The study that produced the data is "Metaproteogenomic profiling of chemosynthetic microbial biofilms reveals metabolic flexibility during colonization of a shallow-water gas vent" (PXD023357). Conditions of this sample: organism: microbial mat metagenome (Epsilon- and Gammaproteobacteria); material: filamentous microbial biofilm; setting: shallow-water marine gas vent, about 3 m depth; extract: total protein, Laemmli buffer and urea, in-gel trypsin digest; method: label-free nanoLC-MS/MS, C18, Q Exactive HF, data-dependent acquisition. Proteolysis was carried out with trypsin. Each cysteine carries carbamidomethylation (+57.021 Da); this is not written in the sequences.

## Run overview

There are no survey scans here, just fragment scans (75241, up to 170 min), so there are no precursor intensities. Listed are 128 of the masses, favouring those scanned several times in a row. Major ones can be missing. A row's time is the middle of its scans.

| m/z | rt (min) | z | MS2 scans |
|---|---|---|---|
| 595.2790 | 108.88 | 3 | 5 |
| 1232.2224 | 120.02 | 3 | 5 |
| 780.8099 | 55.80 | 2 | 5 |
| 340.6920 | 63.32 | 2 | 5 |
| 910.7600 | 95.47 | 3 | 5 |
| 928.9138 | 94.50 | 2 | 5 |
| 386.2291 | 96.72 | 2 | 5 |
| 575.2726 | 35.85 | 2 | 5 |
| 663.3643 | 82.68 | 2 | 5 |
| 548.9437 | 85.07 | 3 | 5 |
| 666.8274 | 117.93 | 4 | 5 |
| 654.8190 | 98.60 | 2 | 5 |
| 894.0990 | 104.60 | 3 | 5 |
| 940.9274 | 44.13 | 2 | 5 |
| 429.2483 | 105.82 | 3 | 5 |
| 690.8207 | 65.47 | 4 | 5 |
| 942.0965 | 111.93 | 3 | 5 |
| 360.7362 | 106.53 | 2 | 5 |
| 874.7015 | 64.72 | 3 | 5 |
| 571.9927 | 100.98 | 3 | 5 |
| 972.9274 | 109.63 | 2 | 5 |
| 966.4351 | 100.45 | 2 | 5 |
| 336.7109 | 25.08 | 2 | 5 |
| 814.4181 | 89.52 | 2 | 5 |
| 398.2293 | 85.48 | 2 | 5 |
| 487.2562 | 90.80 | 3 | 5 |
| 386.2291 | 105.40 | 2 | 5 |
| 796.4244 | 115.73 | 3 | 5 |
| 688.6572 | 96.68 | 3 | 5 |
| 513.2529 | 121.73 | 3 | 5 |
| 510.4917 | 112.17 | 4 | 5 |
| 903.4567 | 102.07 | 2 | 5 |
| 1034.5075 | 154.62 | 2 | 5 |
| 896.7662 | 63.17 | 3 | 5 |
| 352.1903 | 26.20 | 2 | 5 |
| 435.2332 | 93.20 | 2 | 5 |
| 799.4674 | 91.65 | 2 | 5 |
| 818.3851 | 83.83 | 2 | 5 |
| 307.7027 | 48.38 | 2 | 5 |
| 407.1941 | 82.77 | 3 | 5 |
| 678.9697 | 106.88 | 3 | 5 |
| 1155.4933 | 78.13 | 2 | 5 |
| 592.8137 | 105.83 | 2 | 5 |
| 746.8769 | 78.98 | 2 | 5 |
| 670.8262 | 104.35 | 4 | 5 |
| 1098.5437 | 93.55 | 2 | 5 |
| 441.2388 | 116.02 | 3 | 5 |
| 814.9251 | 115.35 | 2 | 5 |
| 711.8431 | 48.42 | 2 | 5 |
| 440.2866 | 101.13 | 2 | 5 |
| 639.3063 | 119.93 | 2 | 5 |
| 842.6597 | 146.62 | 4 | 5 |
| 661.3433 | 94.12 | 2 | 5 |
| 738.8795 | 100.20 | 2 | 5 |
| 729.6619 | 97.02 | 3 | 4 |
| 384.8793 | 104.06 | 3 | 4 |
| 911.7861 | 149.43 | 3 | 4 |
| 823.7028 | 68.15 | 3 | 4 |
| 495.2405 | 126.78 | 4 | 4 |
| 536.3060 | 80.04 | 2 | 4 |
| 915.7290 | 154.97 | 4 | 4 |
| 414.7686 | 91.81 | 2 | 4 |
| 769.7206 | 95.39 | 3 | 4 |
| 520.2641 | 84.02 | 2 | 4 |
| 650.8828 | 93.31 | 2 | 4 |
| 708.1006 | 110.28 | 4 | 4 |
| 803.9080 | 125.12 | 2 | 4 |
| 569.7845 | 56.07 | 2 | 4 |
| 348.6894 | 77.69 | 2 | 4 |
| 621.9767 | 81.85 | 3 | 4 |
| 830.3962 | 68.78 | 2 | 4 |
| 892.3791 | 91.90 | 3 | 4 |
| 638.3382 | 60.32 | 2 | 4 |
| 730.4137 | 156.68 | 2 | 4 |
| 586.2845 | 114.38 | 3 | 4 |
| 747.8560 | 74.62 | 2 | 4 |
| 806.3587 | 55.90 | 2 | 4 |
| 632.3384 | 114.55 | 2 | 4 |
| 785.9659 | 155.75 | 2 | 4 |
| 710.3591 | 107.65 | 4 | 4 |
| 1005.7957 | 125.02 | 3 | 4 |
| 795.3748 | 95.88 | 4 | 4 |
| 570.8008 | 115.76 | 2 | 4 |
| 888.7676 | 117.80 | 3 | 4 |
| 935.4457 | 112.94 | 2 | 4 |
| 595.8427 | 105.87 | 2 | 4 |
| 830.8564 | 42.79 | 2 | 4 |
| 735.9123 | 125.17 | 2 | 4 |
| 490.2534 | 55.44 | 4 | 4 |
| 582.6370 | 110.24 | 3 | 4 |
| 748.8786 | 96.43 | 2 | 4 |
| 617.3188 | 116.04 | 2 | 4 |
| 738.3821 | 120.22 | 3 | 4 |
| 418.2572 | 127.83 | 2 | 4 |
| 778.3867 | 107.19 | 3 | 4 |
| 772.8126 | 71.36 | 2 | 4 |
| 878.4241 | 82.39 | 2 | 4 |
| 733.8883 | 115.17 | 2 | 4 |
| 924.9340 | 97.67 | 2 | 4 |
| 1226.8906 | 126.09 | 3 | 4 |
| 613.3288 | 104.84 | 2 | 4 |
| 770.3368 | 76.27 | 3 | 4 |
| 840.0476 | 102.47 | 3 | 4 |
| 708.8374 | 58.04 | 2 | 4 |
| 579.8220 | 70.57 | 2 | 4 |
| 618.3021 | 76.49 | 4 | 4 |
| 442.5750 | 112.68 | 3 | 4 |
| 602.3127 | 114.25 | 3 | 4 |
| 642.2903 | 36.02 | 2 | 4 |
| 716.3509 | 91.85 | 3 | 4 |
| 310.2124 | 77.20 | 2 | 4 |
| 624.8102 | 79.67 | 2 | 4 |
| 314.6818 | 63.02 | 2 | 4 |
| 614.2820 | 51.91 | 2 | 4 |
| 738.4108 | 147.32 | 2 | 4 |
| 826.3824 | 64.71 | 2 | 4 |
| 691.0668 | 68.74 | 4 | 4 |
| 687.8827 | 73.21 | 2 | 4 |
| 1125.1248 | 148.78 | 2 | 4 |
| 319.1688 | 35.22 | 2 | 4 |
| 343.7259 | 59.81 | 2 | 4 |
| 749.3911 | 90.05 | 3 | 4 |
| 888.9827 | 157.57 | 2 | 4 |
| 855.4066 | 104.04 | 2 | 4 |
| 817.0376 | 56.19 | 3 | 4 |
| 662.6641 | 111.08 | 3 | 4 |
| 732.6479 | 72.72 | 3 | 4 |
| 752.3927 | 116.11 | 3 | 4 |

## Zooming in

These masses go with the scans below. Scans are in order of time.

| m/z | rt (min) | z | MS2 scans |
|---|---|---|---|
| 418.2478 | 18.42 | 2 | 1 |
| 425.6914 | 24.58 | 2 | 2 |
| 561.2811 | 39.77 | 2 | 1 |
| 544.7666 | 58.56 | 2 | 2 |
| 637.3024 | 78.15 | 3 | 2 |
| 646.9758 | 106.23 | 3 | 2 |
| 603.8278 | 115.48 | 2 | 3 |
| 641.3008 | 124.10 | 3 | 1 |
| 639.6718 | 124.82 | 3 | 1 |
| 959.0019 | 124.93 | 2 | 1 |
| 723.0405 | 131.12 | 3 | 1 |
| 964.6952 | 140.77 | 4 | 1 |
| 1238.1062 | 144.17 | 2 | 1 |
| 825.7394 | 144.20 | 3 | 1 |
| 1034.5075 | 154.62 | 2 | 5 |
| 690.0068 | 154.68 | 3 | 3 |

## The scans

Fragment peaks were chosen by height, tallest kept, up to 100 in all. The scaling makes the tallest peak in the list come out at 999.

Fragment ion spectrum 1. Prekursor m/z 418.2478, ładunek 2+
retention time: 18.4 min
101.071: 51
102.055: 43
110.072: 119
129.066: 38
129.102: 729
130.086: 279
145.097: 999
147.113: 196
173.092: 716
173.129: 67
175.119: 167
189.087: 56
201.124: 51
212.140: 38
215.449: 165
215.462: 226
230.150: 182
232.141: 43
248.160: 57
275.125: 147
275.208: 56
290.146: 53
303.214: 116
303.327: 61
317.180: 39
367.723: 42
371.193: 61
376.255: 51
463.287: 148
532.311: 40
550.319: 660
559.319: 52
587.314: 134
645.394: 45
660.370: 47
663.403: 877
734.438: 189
Peak assignments: 147.113 [y1 +K], 275.208 [y2 +K], 376.255 [y3 +T], 463.287 [y4 +S], 550.319 [y5 +S], 663.403 [y6 +L], 734.438 [y7 +A], 367.723 [y7²⁺], 173.092 [b2 +TA], 129.102 [y1-H2O], 130.086 [y1-NH3], 532.311 [y5-H2O], 645.394 [y6-H2O], 145.097 [a2], 173.129 [int. LS-CO], 189.087 [int. ST], 201.124 [int. LS], 212.140 [int. TK-H2O], 230.150 [int. TK], 317.180 [int. STK]
Suggested sequence: TALSSTKK
Match confidence: 99%

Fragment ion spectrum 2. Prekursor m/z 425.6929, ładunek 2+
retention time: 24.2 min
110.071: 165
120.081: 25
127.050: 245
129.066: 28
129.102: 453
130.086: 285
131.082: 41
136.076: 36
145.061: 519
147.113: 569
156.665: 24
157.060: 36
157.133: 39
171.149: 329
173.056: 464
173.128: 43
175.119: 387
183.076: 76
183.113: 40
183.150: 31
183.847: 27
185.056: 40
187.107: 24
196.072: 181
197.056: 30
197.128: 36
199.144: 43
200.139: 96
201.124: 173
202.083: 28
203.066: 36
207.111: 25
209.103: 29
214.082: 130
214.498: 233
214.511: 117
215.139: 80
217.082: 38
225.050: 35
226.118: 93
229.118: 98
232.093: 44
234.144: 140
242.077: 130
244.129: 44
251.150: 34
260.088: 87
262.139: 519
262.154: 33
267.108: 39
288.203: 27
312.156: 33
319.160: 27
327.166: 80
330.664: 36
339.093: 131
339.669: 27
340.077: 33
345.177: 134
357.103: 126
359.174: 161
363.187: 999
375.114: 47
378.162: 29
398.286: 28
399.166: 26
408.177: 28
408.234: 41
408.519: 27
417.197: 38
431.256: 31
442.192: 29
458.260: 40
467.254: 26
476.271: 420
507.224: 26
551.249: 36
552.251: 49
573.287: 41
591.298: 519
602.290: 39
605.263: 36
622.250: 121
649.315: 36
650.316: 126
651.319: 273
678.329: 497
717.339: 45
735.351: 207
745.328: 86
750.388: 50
Peak assignments: 147.113 [y1 +K], 262.139 [y2 +D], 363.187 [y3 +T], 476.271 [y4 +I], 591.298 [y5 +D], 678.329 [y6 +S], 339.669 [y6²⁺], 735.351 [y7 +G], 173.056 [b2 +DG], 260.088 [b3 +S], 375.114 [b4 +D], 129.102 [y1-H2O], 130.086 [y1-NH3], 244.129 [y2-H2O], 345.177 [y3-H2O], 458.260 [y4-H2O], 573.287 [y5-H2O], 330.664 [y6-H2O²⁺], 717.339 [y7-H2O], 359.174 [y7-H2O²⁺], 242.077 [b3-H2O], 357.103 [b4-H2O], 145.061 [a2], 232.093 [a3], 185.056 [int. SD-H2O], 197.128 [int. IT-H2O], 201.124 [int. DI-CO], 203.066 [int. SD], 215.139 [int. IT], 217.082 [int. TD], 229.118 [int. DI], 417.197 [int. SDIT]
Suggested sequence: DGSDITDK
Match confidence: 99%

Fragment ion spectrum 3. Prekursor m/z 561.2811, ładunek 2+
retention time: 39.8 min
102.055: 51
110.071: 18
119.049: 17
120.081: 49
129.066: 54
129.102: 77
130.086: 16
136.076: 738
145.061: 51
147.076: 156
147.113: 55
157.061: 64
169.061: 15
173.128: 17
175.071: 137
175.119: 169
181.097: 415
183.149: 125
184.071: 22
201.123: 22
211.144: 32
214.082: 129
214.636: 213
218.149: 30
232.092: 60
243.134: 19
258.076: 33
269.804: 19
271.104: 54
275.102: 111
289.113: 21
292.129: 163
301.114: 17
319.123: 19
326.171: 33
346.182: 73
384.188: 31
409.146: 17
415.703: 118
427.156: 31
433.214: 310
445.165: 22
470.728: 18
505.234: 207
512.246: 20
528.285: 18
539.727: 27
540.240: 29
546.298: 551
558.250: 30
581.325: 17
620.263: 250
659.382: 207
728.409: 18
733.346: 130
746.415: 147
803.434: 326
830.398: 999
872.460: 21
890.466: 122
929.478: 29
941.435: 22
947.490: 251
Peak assignments: 175.119 [y1 +R], 346.182 [y3 +GN], 433.214 [y4 +S], 546.298 [y5 +I], 659.382 [y6 +I], 746.415 [y7 +S], 803.434 [y8 +G], 890.466 [y9 +S], 947.490 [y10 +G], 175.071 [b2 +SS], 232.092 [b3 +G], 319.123 [b4 +S], 528.285 [y5-H2O], 728.409 [y7-H2O], 872.460 [y9-H2O], 929.478 [y10-H2O], 157.061 [b2-H2O], 214.082 [b3-H2O], 301.114 [b4-H2O], 445.165 [b6-H2O], 558.250 [b7-H2O], 147.076 [a2], 289.113 [int. SGSG]
Suggested sequence: SSGSGSIISGNR
Match confidence: 99%

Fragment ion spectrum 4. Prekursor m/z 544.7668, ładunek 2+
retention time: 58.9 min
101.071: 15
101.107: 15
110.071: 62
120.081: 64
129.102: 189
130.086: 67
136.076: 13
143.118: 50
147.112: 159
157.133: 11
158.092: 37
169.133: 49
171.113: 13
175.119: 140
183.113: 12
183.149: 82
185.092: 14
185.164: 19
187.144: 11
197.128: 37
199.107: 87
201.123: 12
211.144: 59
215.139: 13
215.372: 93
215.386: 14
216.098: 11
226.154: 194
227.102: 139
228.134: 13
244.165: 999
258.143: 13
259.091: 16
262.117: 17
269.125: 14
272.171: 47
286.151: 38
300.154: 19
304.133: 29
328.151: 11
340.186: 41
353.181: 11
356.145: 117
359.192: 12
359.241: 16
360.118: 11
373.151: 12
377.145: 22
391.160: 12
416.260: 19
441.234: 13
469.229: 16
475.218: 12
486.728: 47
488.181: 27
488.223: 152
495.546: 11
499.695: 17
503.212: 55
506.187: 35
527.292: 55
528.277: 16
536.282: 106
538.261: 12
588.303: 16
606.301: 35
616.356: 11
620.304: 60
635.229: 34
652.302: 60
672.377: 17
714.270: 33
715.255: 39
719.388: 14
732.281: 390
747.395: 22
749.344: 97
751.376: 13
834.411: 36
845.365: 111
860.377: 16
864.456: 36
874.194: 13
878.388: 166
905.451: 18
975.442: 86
Peak assignments: no assignments
Suggested sequence: none found

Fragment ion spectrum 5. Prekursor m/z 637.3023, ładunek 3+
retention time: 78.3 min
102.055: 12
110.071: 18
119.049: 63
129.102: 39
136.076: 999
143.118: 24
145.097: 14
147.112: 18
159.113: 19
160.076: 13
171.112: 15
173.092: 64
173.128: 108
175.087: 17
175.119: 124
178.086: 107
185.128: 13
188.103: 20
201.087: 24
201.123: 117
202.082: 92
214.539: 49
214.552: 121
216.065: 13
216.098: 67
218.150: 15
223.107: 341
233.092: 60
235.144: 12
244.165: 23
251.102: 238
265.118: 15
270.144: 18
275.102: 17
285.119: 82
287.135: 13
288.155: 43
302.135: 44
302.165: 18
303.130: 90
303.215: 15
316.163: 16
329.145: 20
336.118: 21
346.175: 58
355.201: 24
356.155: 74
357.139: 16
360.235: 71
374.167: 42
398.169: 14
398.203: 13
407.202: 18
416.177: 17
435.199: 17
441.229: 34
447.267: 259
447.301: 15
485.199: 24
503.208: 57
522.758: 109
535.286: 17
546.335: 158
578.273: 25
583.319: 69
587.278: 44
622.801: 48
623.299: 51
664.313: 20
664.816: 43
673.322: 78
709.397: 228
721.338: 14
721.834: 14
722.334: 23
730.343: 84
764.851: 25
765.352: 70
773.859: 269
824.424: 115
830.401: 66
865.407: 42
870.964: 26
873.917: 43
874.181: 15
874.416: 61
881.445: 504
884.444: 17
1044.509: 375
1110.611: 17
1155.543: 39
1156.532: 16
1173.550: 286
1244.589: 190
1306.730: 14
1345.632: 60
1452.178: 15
Peak assignments: 175.119 [y1 +R], 303.215 [y2 +K], 360.235 [y3 +G], 447.267 [y4 +S], 546.335 [y5 +V], 709.397 [y6 +Y], 355.201 [y6²⁺], 824.424 [y7 +D], 881.445 [y8 +G], 441.229 [y8²⁺], 1044.509 [y9 +Y], 522.758 [y9²⁺], 1173.550 [y10 +E], 587.278 [y10²⁺], 1244.589 [y11 +A], 622.801 [y11²⁺], 1345.632 [y12 +T], 673.322 [y12²⁺], 730.343 [y13²⁺ +N], 773.859 [y14²⁺ +S], 830.401 [y15²⁺ +I], 873.917 [y16²⁺ +S], 251.102 [b2 +YS], 1155.543 [y10-H2O], 1156.532 [y10-NH3], 578.273 [y10-H2O²⁺], 664.313 [y12-H2O²⁺], 721.338 [y13-H2O²⁺], 721.834 [y13-NH3²⁺], 764.851 [y14-H2O²⁺], 765.352 [y14-NH3²⁺], 865.407 [y16-NH3²⁺], 233.092 [b2-H2O], 346.175 [b3-H2O], 223.107 [a2], 145.097 [int. TA-CO], 173.092 [int. TA], 173.128 [int. SI-CO], 188.103 [int. NT-CO], 201.087 [int. AE], 201.123 [int. SI], 202.082 [int. SN], 216.098 [int. NT], 270.144 [int. SIS-H2O], 285.119 [int. SNT-H2O], 287.135 [int. NTA], 288.155 [int. SIS], 302.135 [int. TAE], 303.130 [int. SNT], 336.118 [int. YGD], 374.167 [int. SNTA], 416.177 [int. NTAE], 102.055 [imm. E], 136.076 [imm. Y], 623.299 [y11²⁺+i], 722.334 [y13-NH3²⁺+i], 874.416 [y16²⁺+i]
Suggested sequence: YSISNTAEYGDYVSGKR
Match confidence: 99%

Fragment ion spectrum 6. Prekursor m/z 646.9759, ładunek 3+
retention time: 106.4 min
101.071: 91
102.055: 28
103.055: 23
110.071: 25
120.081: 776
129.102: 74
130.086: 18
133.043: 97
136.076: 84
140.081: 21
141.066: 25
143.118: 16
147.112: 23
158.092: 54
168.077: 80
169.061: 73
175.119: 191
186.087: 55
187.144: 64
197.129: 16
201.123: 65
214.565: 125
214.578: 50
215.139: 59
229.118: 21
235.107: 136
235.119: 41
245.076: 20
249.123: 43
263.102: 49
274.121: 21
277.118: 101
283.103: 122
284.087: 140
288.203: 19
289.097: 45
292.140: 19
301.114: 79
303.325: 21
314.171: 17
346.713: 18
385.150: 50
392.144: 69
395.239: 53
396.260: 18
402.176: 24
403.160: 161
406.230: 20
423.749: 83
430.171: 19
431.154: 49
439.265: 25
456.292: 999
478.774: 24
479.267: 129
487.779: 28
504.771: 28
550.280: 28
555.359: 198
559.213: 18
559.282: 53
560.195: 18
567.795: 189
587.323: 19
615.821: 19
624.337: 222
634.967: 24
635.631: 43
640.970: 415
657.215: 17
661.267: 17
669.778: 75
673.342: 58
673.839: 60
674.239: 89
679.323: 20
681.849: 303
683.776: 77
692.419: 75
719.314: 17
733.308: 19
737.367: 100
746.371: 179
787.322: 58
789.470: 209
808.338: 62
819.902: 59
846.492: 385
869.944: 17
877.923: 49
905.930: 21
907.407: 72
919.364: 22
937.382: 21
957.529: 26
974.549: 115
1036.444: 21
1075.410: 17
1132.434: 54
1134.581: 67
Peak assignments: 175.119 [y1 +R], 288.203 [y2 +L], 456.292 [y4 +PA], 555.359 [y5 +V], 692.419 [y6 +H], 346.713 [y6²⁺], 789.470 [y7 +P], 395.239 [y7²⁺], 846.492 [y8 +G], 423.749 [y8²⁺], 974.549 [y9 +Q], 487.779 [y9²⁺], 1134.581 [y10 +C], 567.795 [y10²⁺], 624.337 [y11²⁺ +L], 681.849 [y12²⁺ +D], 746.371 [y13²⁺ +E], 819.902 [y14²⁺ +F], 905.930 [y16²⁺ +GD], 186.087 [b2 +QG], 301.114 [b3 +D], 439.265 [y4-NH3], 957.529 [y9-NH3], 479.267 [y9-NH3²⁺], 559.282 [y10-NH3²⁺], 615.821 [y11-NH3²⁺], 673.342 [y12-NH3²⁺], 737.367 [y13-H2O²⁺], 168.077 [b2-H2O], 169.061 [b2-NH3], 283.103 [b3-H2O], 284.087 [b3-NH3], 430.171 [b4-H2O], 431.154 [b4-NH3], 559.213 [b5-H2O], 560.195 [b5-NH3], 674.239 [b6-H2O], 787.322 [b7-H2O], 1075.410 [b9-H2O], 1132.434 [b10-H2O], 683.776 [b12-H2O²⁺], 733.308 [b13-H2O²⁺], 101.071 [a1], 158.092 [a2], 640.970 [parent-H2O³⁺], 197.129 [int. VP], 201.123 [int. DL-CO], 229.118 [int. DL], 235.107 [int. DF-CO], 235.119 [int. PH], 245.076 [int. ED], 249.123 [int. FE-CO], 263.102 [int. DF], 274.121 [int. LC], 277.118 [int. FE], 289.097 [int. CQ], 292.140 [int. GPH], 392.144 [int. DFE], 402.176 [int. LCQ], 102.055 [imm. E], 110.071 [imm. H], 120.081 [imm. F], 133.043 [imm. C(cam)], 673.839 [y12-NH3²⁺+i]
Suggested sequence: QGDFEDLCQGPHVPALR
Match confidence: 99%

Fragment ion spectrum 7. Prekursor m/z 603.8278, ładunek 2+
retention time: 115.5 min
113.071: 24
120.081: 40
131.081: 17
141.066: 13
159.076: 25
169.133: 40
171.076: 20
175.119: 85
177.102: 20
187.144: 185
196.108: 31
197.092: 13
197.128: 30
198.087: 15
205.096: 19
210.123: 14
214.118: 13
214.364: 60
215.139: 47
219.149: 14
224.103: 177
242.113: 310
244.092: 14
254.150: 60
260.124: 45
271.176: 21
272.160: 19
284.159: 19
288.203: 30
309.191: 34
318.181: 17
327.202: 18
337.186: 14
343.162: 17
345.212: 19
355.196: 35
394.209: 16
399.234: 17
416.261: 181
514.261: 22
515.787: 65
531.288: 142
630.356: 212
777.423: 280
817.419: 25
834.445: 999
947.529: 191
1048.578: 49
Peak assignments: 175.119 [y1 +R], 288.203 [y2 +L], 416.261 [y3 +Q], 531.288 [y4 +D], 630.356 [y5 +V], 777.423 [y6 +F], 834.445 [y7 +G], 947.529 [y8 +L], 1048.578 [y9 +T], 159.076 [b2 +AS], 260.124 [b3 +T], 271.176 [y2-NH3], 399.234 [y3-NH3], 514.261 [y4-NH3], 817.419 [y7-NH3], 515.787 [y9-H2O²⁺], 141.066 [b2-H2O], 242.113 [b3-H2O], 355.196 [b4-H2O], 131.081 [a2], 177.102 [int. GF-CO], 187.144 [int. TL-CO], 197.128 [int. TL-H2O], 205.096 [int. GF], 215.139 [int. TL], 244.092 [int. DQ], 254.150 [int. TLG-H2O], 272.160 [int. TLG], 318.181 [int. LGF], 343.162 [int. VDQ], 120.081 [imm. F]
Suggested sequence: ASTLGFVDQLR
Match confidence: 99%

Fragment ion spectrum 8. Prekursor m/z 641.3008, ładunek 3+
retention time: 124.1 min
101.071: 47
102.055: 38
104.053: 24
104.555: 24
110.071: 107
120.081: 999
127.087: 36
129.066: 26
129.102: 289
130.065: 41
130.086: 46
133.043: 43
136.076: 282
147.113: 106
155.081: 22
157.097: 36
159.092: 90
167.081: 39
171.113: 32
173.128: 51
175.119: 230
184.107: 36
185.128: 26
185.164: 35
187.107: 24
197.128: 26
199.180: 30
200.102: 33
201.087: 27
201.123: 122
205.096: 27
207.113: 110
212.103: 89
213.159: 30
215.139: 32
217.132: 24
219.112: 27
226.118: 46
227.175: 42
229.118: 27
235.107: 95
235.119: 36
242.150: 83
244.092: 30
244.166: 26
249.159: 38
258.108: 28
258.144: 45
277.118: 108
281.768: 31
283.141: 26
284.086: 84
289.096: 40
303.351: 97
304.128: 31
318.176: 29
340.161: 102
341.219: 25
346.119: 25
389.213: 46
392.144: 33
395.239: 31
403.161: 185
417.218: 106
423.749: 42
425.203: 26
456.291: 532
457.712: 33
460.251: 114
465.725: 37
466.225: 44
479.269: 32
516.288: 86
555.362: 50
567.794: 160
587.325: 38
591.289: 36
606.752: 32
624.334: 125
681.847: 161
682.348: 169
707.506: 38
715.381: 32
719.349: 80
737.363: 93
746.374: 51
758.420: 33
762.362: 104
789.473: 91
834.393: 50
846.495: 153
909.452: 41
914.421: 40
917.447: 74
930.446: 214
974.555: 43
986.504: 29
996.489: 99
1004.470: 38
Compared with scan 6, this peptide measures about 17.03 Da lighter. Recurring here: scan 6's y7²⁺, y8, y8²⁺, y9, y10²⁺, y11²⁺, y12²⁺ and y13²⁺. Moved by the same mass: scan 6's b3 to 284.086.
Peak assignments: 175.119 [y1 +R], 456.291 [y4 +PAL], 555.362 [y5 +V], 789.473 [y7 +PH], 395.239 [y7²⁺], 846.495 [y8 +G], 423.749 [y8²⁺], 974.555 [y9 +Q], 567.794 [y10²⁺ +C], 624.334 [y11²⁺ +L], 681.847 [y12²⁺ +D], 746.374 [y13²⁺ +E], 284.086 [b3 +(-17.03)-QGD], 479.269 [y9-NH3²⁺], 737.363 [y13-H2O²⁺], 283.141 [int. QGP], 346.119 [int. CQG], 392.144 [int. DFE], 101.071 [imm. Q], 102.055 [imm. E], 110.071 [imm. H], 120.081 [imm. F], 133.043 [imm. C(cam)], 682.348 [y12²⁺+i]
Suggested sequence: (-17.03)-QGDFEDLCQGPHVPALR
Match confidence: 99%

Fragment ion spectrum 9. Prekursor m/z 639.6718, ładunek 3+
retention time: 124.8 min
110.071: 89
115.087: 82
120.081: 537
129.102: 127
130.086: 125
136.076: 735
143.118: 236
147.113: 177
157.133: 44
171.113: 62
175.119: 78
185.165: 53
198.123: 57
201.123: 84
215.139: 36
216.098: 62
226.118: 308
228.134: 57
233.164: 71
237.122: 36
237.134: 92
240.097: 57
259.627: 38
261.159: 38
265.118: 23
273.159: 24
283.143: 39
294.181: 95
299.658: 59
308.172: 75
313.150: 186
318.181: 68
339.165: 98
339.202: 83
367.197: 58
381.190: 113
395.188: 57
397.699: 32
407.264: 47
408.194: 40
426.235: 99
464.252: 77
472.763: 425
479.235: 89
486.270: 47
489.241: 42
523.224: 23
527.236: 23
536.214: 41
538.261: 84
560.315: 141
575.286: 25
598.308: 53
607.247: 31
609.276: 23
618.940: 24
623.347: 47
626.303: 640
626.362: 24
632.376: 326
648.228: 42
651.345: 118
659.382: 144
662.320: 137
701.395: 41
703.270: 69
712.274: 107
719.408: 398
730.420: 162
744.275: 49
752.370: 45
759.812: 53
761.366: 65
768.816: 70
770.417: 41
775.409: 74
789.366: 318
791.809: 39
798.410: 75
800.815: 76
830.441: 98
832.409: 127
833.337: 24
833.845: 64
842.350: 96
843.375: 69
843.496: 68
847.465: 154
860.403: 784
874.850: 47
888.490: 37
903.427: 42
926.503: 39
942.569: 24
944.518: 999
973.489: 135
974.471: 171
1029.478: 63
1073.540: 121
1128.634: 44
Peak assignments: 147.113 [y1 +K], 294.181 [y2 +F], 407.264 [y3 +L], 632.376 [y5 +PQ], 719.408 [y6 +S], 847.465 [y7 +Q], 944.518 [y8 +P], 472.763 [y8²⁺], 1128.634 [y10 +AL], 237.134 [b2 +VH], 479.235 [b5 +GGQ], 626.303 [b6 +F], 789.366 [b7 +Y], 395.188 [b7²⁺], 860.403 [b8 +A], 973.489 [b9 +L], 129.102 [y1-H2O], 130.086 [y1-NH3], 701.395 [y6-H2O], 830.441 [y7-NH3], 926.503 [y8-H2O], 464.252 [y8-NH3²⁺], 775.409 [y13-NH3²⁺], 609.276 [b6-NH3], 843.375 [b8-NH3], 598.308 [a6], 832.409 [a8], 198.123 [int. PQ-CO], 216.098 [int. QS], 226.118 [int. PQ], 233.164 [int. LF-CO], 261.159 [int. LF], 313.150 [int. PQS], 339.202 [int. LPQ], 426.235 [int. LPQS], 486.270 [int. PQLF], 538.261 [int. PQSPQ], 651.345 [int. PQSPQL], 110.071 [imm. H], 120.081 [imm. F], 136.076 [imm. Y]
Suggested sequence: VHGGQFYALPQSPQLFK
Match confidence: 99%

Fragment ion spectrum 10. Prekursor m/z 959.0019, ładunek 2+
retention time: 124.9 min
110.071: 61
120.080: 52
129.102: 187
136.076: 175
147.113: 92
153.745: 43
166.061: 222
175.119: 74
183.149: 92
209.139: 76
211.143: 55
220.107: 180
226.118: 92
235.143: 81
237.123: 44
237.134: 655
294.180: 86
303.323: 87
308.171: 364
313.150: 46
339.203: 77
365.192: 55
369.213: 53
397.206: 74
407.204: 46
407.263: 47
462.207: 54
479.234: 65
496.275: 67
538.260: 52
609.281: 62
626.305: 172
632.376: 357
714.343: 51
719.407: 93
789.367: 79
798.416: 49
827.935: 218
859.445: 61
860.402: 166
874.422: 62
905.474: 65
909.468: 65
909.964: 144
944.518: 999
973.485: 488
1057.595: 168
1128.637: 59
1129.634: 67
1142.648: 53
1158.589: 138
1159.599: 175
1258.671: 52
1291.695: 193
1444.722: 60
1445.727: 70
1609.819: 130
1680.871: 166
The same neutral mass as scan 9, in a different charge state and at about the same time. Shared peaks include that scan's b9, y1, y2, y3, y5, y6, y8 and y10.
Peak assignments: 147.113 [y1 +K], 294.180 [y2 +F], 407.263 [y3 +L], 632.376 [y5 +PQ], 719.407 [y6 +S], 944.518 [y8 +PQ], 1057.595 [y9 +L], 1128.637 [y10 +A], 1291.695 [y11 +Y], 1680.871 [y15], 909.468 [y16²⁺ +H], 237.134 [b2 +VH], 479.234 [b5 +GGQ], 626.305 [b6 +F], 789.367 [b7 +Y], 860.402 [b8 +A], 973.485 [b9 +L], 129.102 [y1-H2O], 462.207 [b5-NH3], 609.281 [b6-NH3], 209.139 [a2], 183.149 [int. LP-CO], 211.143 [int. LP], 226.118 [int. PQ], 313.150 [int. PQS], 339.203 [int. LPQ], 538.260 [int. PQSPQ], 110.071 [imm. H], 120.080 [imm. F], 136.076 [imm. Y], 1129.634 [y10+i]
Suggested sequence: VHGGQFYALPQSPQLFK
Match confidence: 99%

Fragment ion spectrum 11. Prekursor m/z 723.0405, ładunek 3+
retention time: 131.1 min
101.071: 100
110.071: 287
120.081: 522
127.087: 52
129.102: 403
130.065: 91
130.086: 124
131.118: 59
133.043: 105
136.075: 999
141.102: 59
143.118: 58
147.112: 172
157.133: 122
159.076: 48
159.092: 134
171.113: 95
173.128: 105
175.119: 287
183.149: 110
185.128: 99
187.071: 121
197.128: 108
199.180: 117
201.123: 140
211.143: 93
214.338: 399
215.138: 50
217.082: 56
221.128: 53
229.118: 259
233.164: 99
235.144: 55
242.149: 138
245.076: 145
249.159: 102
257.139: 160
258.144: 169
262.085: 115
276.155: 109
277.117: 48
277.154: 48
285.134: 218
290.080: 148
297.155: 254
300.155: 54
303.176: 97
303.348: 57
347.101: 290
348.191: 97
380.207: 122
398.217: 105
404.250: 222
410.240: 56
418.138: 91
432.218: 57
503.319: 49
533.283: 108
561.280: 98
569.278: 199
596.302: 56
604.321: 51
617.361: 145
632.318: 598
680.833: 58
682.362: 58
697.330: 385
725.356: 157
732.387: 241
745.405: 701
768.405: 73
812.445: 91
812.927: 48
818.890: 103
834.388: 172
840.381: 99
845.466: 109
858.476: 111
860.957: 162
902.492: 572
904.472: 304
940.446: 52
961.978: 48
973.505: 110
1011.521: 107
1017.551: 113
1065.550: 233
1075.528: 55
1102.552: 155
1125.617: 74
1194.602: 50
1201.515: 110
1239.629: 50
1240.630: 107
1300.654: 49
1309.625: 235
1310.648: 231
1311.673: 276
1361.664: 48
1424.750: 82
Peak assignments: 147.112 [y1 +K], 276.155 [y2 +E], 404.250 [y3 +K], 503.319 [y4 +V], 617.361 [y5 +N], 732.387 [y6 +D], 845.466 [y7 +L], 902.492 [y8 +G], 1065.550 [y9 +Y], 533.283 [y9²⁺], 1194.602 [y10 +E], 1309.625 [y11 +D], 768.405 [y13²⁺ +II], 285.134 [b2 +HF], 398.217 [b3 +L], 561.280 [b4 +Y], 632.318 [b5 +A], 745.405 [b6 +I], 973.505 [b8 +ID], 1102.552 [b9 +E], 129.102 [y1-H2O], 130.086 [y1-NH3], 258.144 [y2-H2O], 380.207 [b3-H2O], 257.139 [a2], 604.321 [a5], 143.118 [int. GL-CO], 157.133 [int. AI-CO], 171.113 [int. GL], 185.128 [int. AI], 201.123 [int. ID-CO], 217.082 [int. DE-CO], 229.118 [int. ID], 245.076 [int. DE], 249.159 [int. LY-CO], 277.154 [int. LY], 348.191 [int. LYA], 110.071 [imm. H], 120.081 [imm. F], 136.075 [imm. Y]
Suggested sequence: HFLYAIIDEYGLDNVKEK
Match confidence: 99%

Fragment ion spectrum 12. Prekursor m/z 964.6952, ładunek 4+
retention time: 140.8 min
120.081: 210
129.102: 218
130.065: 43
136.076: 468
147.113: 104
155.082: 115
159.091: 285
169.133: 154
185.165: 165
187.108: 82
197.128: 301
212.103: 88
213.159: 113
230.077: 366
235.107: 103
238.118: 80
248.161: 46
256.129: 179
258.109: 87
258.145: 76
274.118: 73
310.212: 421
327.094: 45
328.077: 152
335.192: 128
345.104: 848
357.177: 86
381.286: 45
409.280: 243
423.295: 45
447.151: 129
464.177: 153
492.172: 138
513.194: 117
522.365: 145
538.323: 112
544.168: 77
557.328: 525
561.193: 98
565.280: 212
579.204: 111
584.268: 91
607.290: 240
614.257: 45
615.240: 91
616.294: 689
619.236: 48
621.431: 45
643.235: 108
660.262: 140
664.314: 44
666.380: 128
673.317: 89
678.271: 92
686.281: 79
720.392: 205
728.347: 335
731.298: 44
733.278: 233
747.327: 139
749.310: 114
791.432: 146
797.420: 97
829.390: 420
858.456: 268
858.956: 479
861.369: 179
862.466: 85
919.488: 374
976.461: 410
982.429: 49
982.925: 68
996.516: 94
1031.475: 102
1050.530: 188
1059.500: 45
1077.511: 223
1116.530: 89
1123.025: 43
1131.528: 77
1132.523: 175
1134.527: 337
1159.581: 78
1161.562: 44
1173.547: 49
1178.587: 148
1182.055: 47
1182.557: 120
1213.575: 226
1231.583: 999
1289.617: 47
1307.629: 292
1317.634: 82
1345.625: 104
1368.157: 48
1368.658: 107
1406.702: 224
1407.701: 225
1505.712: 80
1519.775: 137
Peak assignments: no assignments
Suggested sequence: unidentified

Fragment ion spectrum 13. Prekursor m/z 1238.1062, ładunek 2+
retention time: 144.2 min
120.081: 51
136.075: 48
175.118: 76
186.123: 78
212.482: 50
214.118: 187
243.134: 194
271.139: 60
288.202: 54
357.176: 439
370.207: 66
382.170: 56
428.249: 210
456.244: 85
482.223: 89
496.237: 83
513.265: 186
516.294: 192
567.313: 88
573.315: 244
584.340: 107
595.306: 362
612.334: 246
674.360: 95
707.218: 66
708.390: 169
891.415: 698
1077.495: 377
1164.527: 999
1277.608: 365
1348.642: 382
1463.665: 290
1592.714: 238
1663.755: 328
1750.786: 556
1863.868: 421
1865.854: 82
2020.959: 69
Peak assignments: 175.118 [y1 +R], 288.202 [y2 +L], 516.294 [y4 +PM], 573.315 [y5 +G], 674.360 [y6 +T], 891.415 [y8 +GC], 1077.495 [y9 +W], 1164.527 [y10 +S], 1277.608 [y11 +L], 1348.642 [y12 +A], 1463.665 [y13 +D], 1592.714 [y14 +E], 1663.755 [y15 +A], 1750.786 [y16 +S], 1863.868 [y17 +L], 243.134 [b2 +LE], 357.176 [b3 +N], 456.244 [b4 +V], 513.265 [b5 +G], 612.334 [b6 +V], 496.237 [b5-NH3], 595.306 [b6-NH3], 708.390 [b7-NH3], 428.249 [a4], 584.340 [a6], 186.123 [int. NV-CO], 214.118 [int. NV], 271.139 [int. NVG], 370.207 [int. NVGV]
Suggested sequence: LENVGVLSAEDALSWGCTGPMLR
Match confidence: 99%

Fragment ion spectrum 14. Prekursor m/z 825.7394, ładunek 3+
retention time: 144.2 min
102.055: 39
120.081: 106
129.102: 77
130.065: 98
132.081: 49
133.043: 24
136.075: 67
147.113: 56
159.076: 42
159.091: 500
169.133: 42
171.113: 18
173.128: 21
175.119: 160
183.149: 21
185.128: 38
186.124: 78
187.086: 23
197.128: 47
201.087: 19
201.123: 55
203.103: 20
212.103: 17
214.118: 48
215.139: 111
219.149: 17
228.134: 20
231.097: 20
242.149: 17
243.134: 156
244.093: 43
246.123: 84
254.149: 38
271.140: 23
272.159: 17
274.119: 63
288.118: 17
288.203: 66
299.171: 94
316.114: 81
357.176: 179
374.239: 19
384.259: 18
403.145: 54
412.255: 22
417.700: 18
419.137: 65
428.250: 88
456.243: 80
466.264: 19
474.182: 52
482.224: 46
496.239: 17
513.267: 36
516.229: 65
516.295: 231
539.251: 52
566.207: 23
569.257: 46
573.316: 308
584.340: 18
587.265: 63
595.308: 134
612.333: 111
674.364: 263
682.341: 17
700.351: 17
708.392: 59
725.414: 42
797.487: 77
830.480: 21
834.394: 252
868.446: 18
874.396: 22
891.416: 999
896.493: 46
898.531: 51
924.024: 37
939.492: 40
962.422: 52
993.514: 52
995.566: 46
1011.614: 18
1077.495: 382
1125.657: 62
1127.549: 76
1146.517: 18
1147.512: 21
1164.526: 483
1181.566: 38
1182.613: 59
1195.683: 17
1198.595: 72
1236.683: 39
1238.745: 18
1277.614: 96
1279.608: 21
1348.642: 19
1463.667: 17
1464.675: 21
The same neutral mass as scan 13, at another charge and at about the same time. Recurring here: that scan's y5, y6, y8, y9, y10, y11, y12 and y13.
Peak assignments: 175.119 [y1 +R], 288.203 [y2 +L], 516.295 [y4 +PM], 573.316 [y5 +G], 674.364 [y6 +T], 834.394 [y7 +C], 417.700 [y7²⁺], 891.416 [y8 +G], 1077.495 [y9 +W], 539.251 [y9²⁺], 1164.526 [y10 +S], 1277.614 [y11 +L], 1348.642 [y12 +A], 1463.667 [y13 +D], 1181.566 [y22²⁺], 243.134 [b2 +LE], 357.176 [b3 +N], 456.243 [b4 +V], 513.267 [b5 +G], 612.333 [b6 +V], 725.414 [b7 +L], 1127.549 [b11], 1198.595 [b12 +A], 874.396 [y8-NH3], 1146.517 [y10-H2O], 496.239 [b5-NH3], 595.308 [b6-NH3], 708.392 [b7-NH3], 215.139 [a2], 428.250 [a4], 584.340 [a6], 159.076 [int. SA], 173.128 [int. LS-CO], 185.128 [int. AL], 186.124 [int. NV-CO], 201.087 [int. AE], 201.123 [int. LS], 214.118 [int. NV], 244.093 [int. EN], 246.123 [int. SW-CO], 254.149 [int. LSA-H2O], 271.140 [int. NVG], 272.159 [int. LSA], 274.119 [int. SW], 288.118 [int. SAE], 316.114 [int. AED], 403.145 [int. SAED], 102.055 [imm. E], 133.043 [imm. C(cam)], 159.091 [imm. W], 1147.512 [y10-H2O+i], 1464.675 [y13+i]
Suggested sequence: LENVGVLSAEDALSWGCTGPMLR
Match confidence: 99%

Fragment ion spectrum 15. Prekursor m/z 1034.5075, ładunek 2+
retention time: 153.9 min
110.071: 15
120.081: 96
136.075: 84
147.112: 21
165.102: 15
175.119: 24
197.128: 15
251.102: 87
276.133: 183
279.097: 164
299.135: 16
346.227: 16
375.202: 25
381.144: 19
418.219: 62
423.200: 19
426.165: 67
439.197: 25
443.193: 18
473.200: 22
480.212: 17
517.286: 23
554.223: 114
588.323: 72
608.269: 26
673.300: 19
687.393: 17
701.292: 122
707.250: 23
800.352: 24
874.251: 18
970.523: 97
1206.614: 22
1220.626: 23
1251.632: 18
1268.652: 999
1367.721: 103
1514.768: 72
Peak assignments: 175.119 [y1 +R], 418.219 [y3 +GW], 517.286 [y4 +V], 588.323 [y5 +A], 687.393 [y6 +V], 970.523 [y8 +PW], 1268.652 [y11 +PSN], 1367.721 [y12 +V], 279.097 [b2 +DY], 426.165 [b3 +F], 554.223 [b4 +Q], 701.292 [b5 +F], 800.352 [b6 +V], 1251.632 [y11-NH3], 251.102 [a2], 673.300 [a5], 197.128 [int. VP], 276.133 [int. FQ], 299.135 [int. PSN], 375.202 [int. QFV], 423.200 [int. FQF], 439.197 [int. YFQ], 120.081 [imm. F], 136.075 [imm. Y]
Suggested sequence: DYFQFVPSNPWVAVGWR
Match confidence: 99%

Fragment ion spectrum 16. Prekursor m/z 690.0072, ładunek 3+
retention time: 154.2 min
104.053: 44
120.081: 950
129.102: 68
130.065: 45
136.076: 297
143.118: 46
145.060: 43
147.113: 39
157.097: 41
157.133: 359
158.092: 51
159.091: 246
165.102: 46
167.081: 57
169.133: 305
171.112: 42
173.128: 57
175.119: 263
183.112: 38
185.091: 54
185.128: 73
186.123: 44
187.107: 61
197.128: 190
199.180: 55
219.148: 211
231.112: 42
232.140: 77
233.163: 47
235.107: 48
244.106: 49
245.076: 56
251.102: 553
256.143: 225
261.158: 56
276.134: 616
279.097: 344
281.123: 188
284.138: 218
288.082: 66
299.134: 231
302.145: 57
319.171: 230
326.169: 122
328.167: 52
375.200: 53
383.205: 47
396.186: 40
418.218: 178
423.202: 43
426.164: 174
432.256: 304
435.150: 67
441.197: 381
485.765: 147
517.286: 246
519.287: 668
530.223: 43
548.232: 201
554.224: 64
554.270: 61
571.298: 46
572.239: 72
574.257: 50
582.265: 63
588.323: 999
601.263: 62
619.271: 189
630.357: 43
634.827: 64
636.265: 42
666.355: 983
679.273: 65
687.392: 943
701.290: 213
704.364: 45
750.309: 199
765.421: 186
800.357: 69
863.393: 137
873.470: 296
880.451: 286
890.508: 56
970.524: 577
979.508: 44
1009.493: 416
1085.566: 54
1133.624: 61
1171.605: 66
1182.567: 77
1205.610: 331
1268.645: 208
The same neutral mass as scan 15, in a different charge state and at about the same time. The peaks in common include scan 15's b6, y1, y3, y4, y5, y6, y8 and y11.
Peak assignments: 175.119 [y1 +R], 418.218 [y3 +GW], 517.286 [y4 +V], 588.323 [y5 +A], 687.392 [y6 +V], 873.470 [y7 +W], 970.524 [y8 +P], 485.765 [y8²⁺], 1171.605 [y10 +SN], 1268.645 [y11 +P], 634.827 [y11²⁺], 279.097 [b2 +DY], 426.164 [b3 +F], 554.224 [b4 +Q], 701.290 [b5 +F], 800.357 [b6 +V], 158.092 [y1-NH3], 571.298 [y5-NH3], 251.102 [a2], 129.102 [int. VG-CO], 143.118 [int. VA-CO], 157.097 [int. VG], 167.081 [int. PS-H2O], 169.133 [int. VP-CO], 171.112 [int. VA], 185.091 [int. PS], 197.128 [int. VP], 244.106 [int. GW], 256.143 [int. PW-CO], 276.134 [int. FQ], 281.123 [int. PSN-H2O], 284.138 [int. PW], 299.134 [int. PSN], 375.200 [int. QFV], 383.205 [int. PWV], 396.186 [int. PSNP], 423.202 [int. FQF], 582.265 [int. PSNPW], 120.081 [imm. F], 136.076 [imm. Y], 159.091 [imm. W]
Suggested sequence: DYFQFVPSNPWVAVGWR
Match confidence: 99%

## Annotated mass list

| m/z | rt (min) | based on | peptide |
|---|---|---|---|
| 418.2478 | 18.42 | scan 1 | TALSSTKK |
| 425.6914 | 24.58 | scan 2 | DGSDITDK |
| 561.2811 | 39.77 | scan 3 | SSGSGSIISGNR |
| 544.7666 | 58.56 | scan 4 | no label |
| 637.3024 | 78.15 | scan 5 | YSISNTAEYGDYVSGKR |
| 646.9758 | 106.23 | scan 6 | QGDFEDLCQGPHVPALR |
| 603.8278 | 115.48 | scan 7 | ASTLGFVDQLR |
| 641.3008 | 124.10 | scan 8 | (-17.03)-QGDFEDLCQGPHVPALR |
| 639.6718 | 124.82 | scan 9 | VHGGQFYALPQSPQLFK |
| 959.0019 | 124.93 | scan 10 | VHGGQFYALPQSPQLFK |
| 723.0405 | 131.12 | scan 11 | HFLYAIIDEYGLDNVKEK |
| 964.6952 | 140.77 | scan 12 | no label |
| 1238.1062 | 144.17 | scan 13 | LENVGVLSAEDALSWGCTGPMLR |
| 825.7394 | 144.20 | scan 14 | LENVGVLSAEDALSWGCTGPMLR |
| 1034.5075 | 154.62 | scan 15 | DYFQFVPSNPWVAVGWR |
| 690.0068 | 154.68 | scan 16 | DYFQFVPSNPWVAVGWR |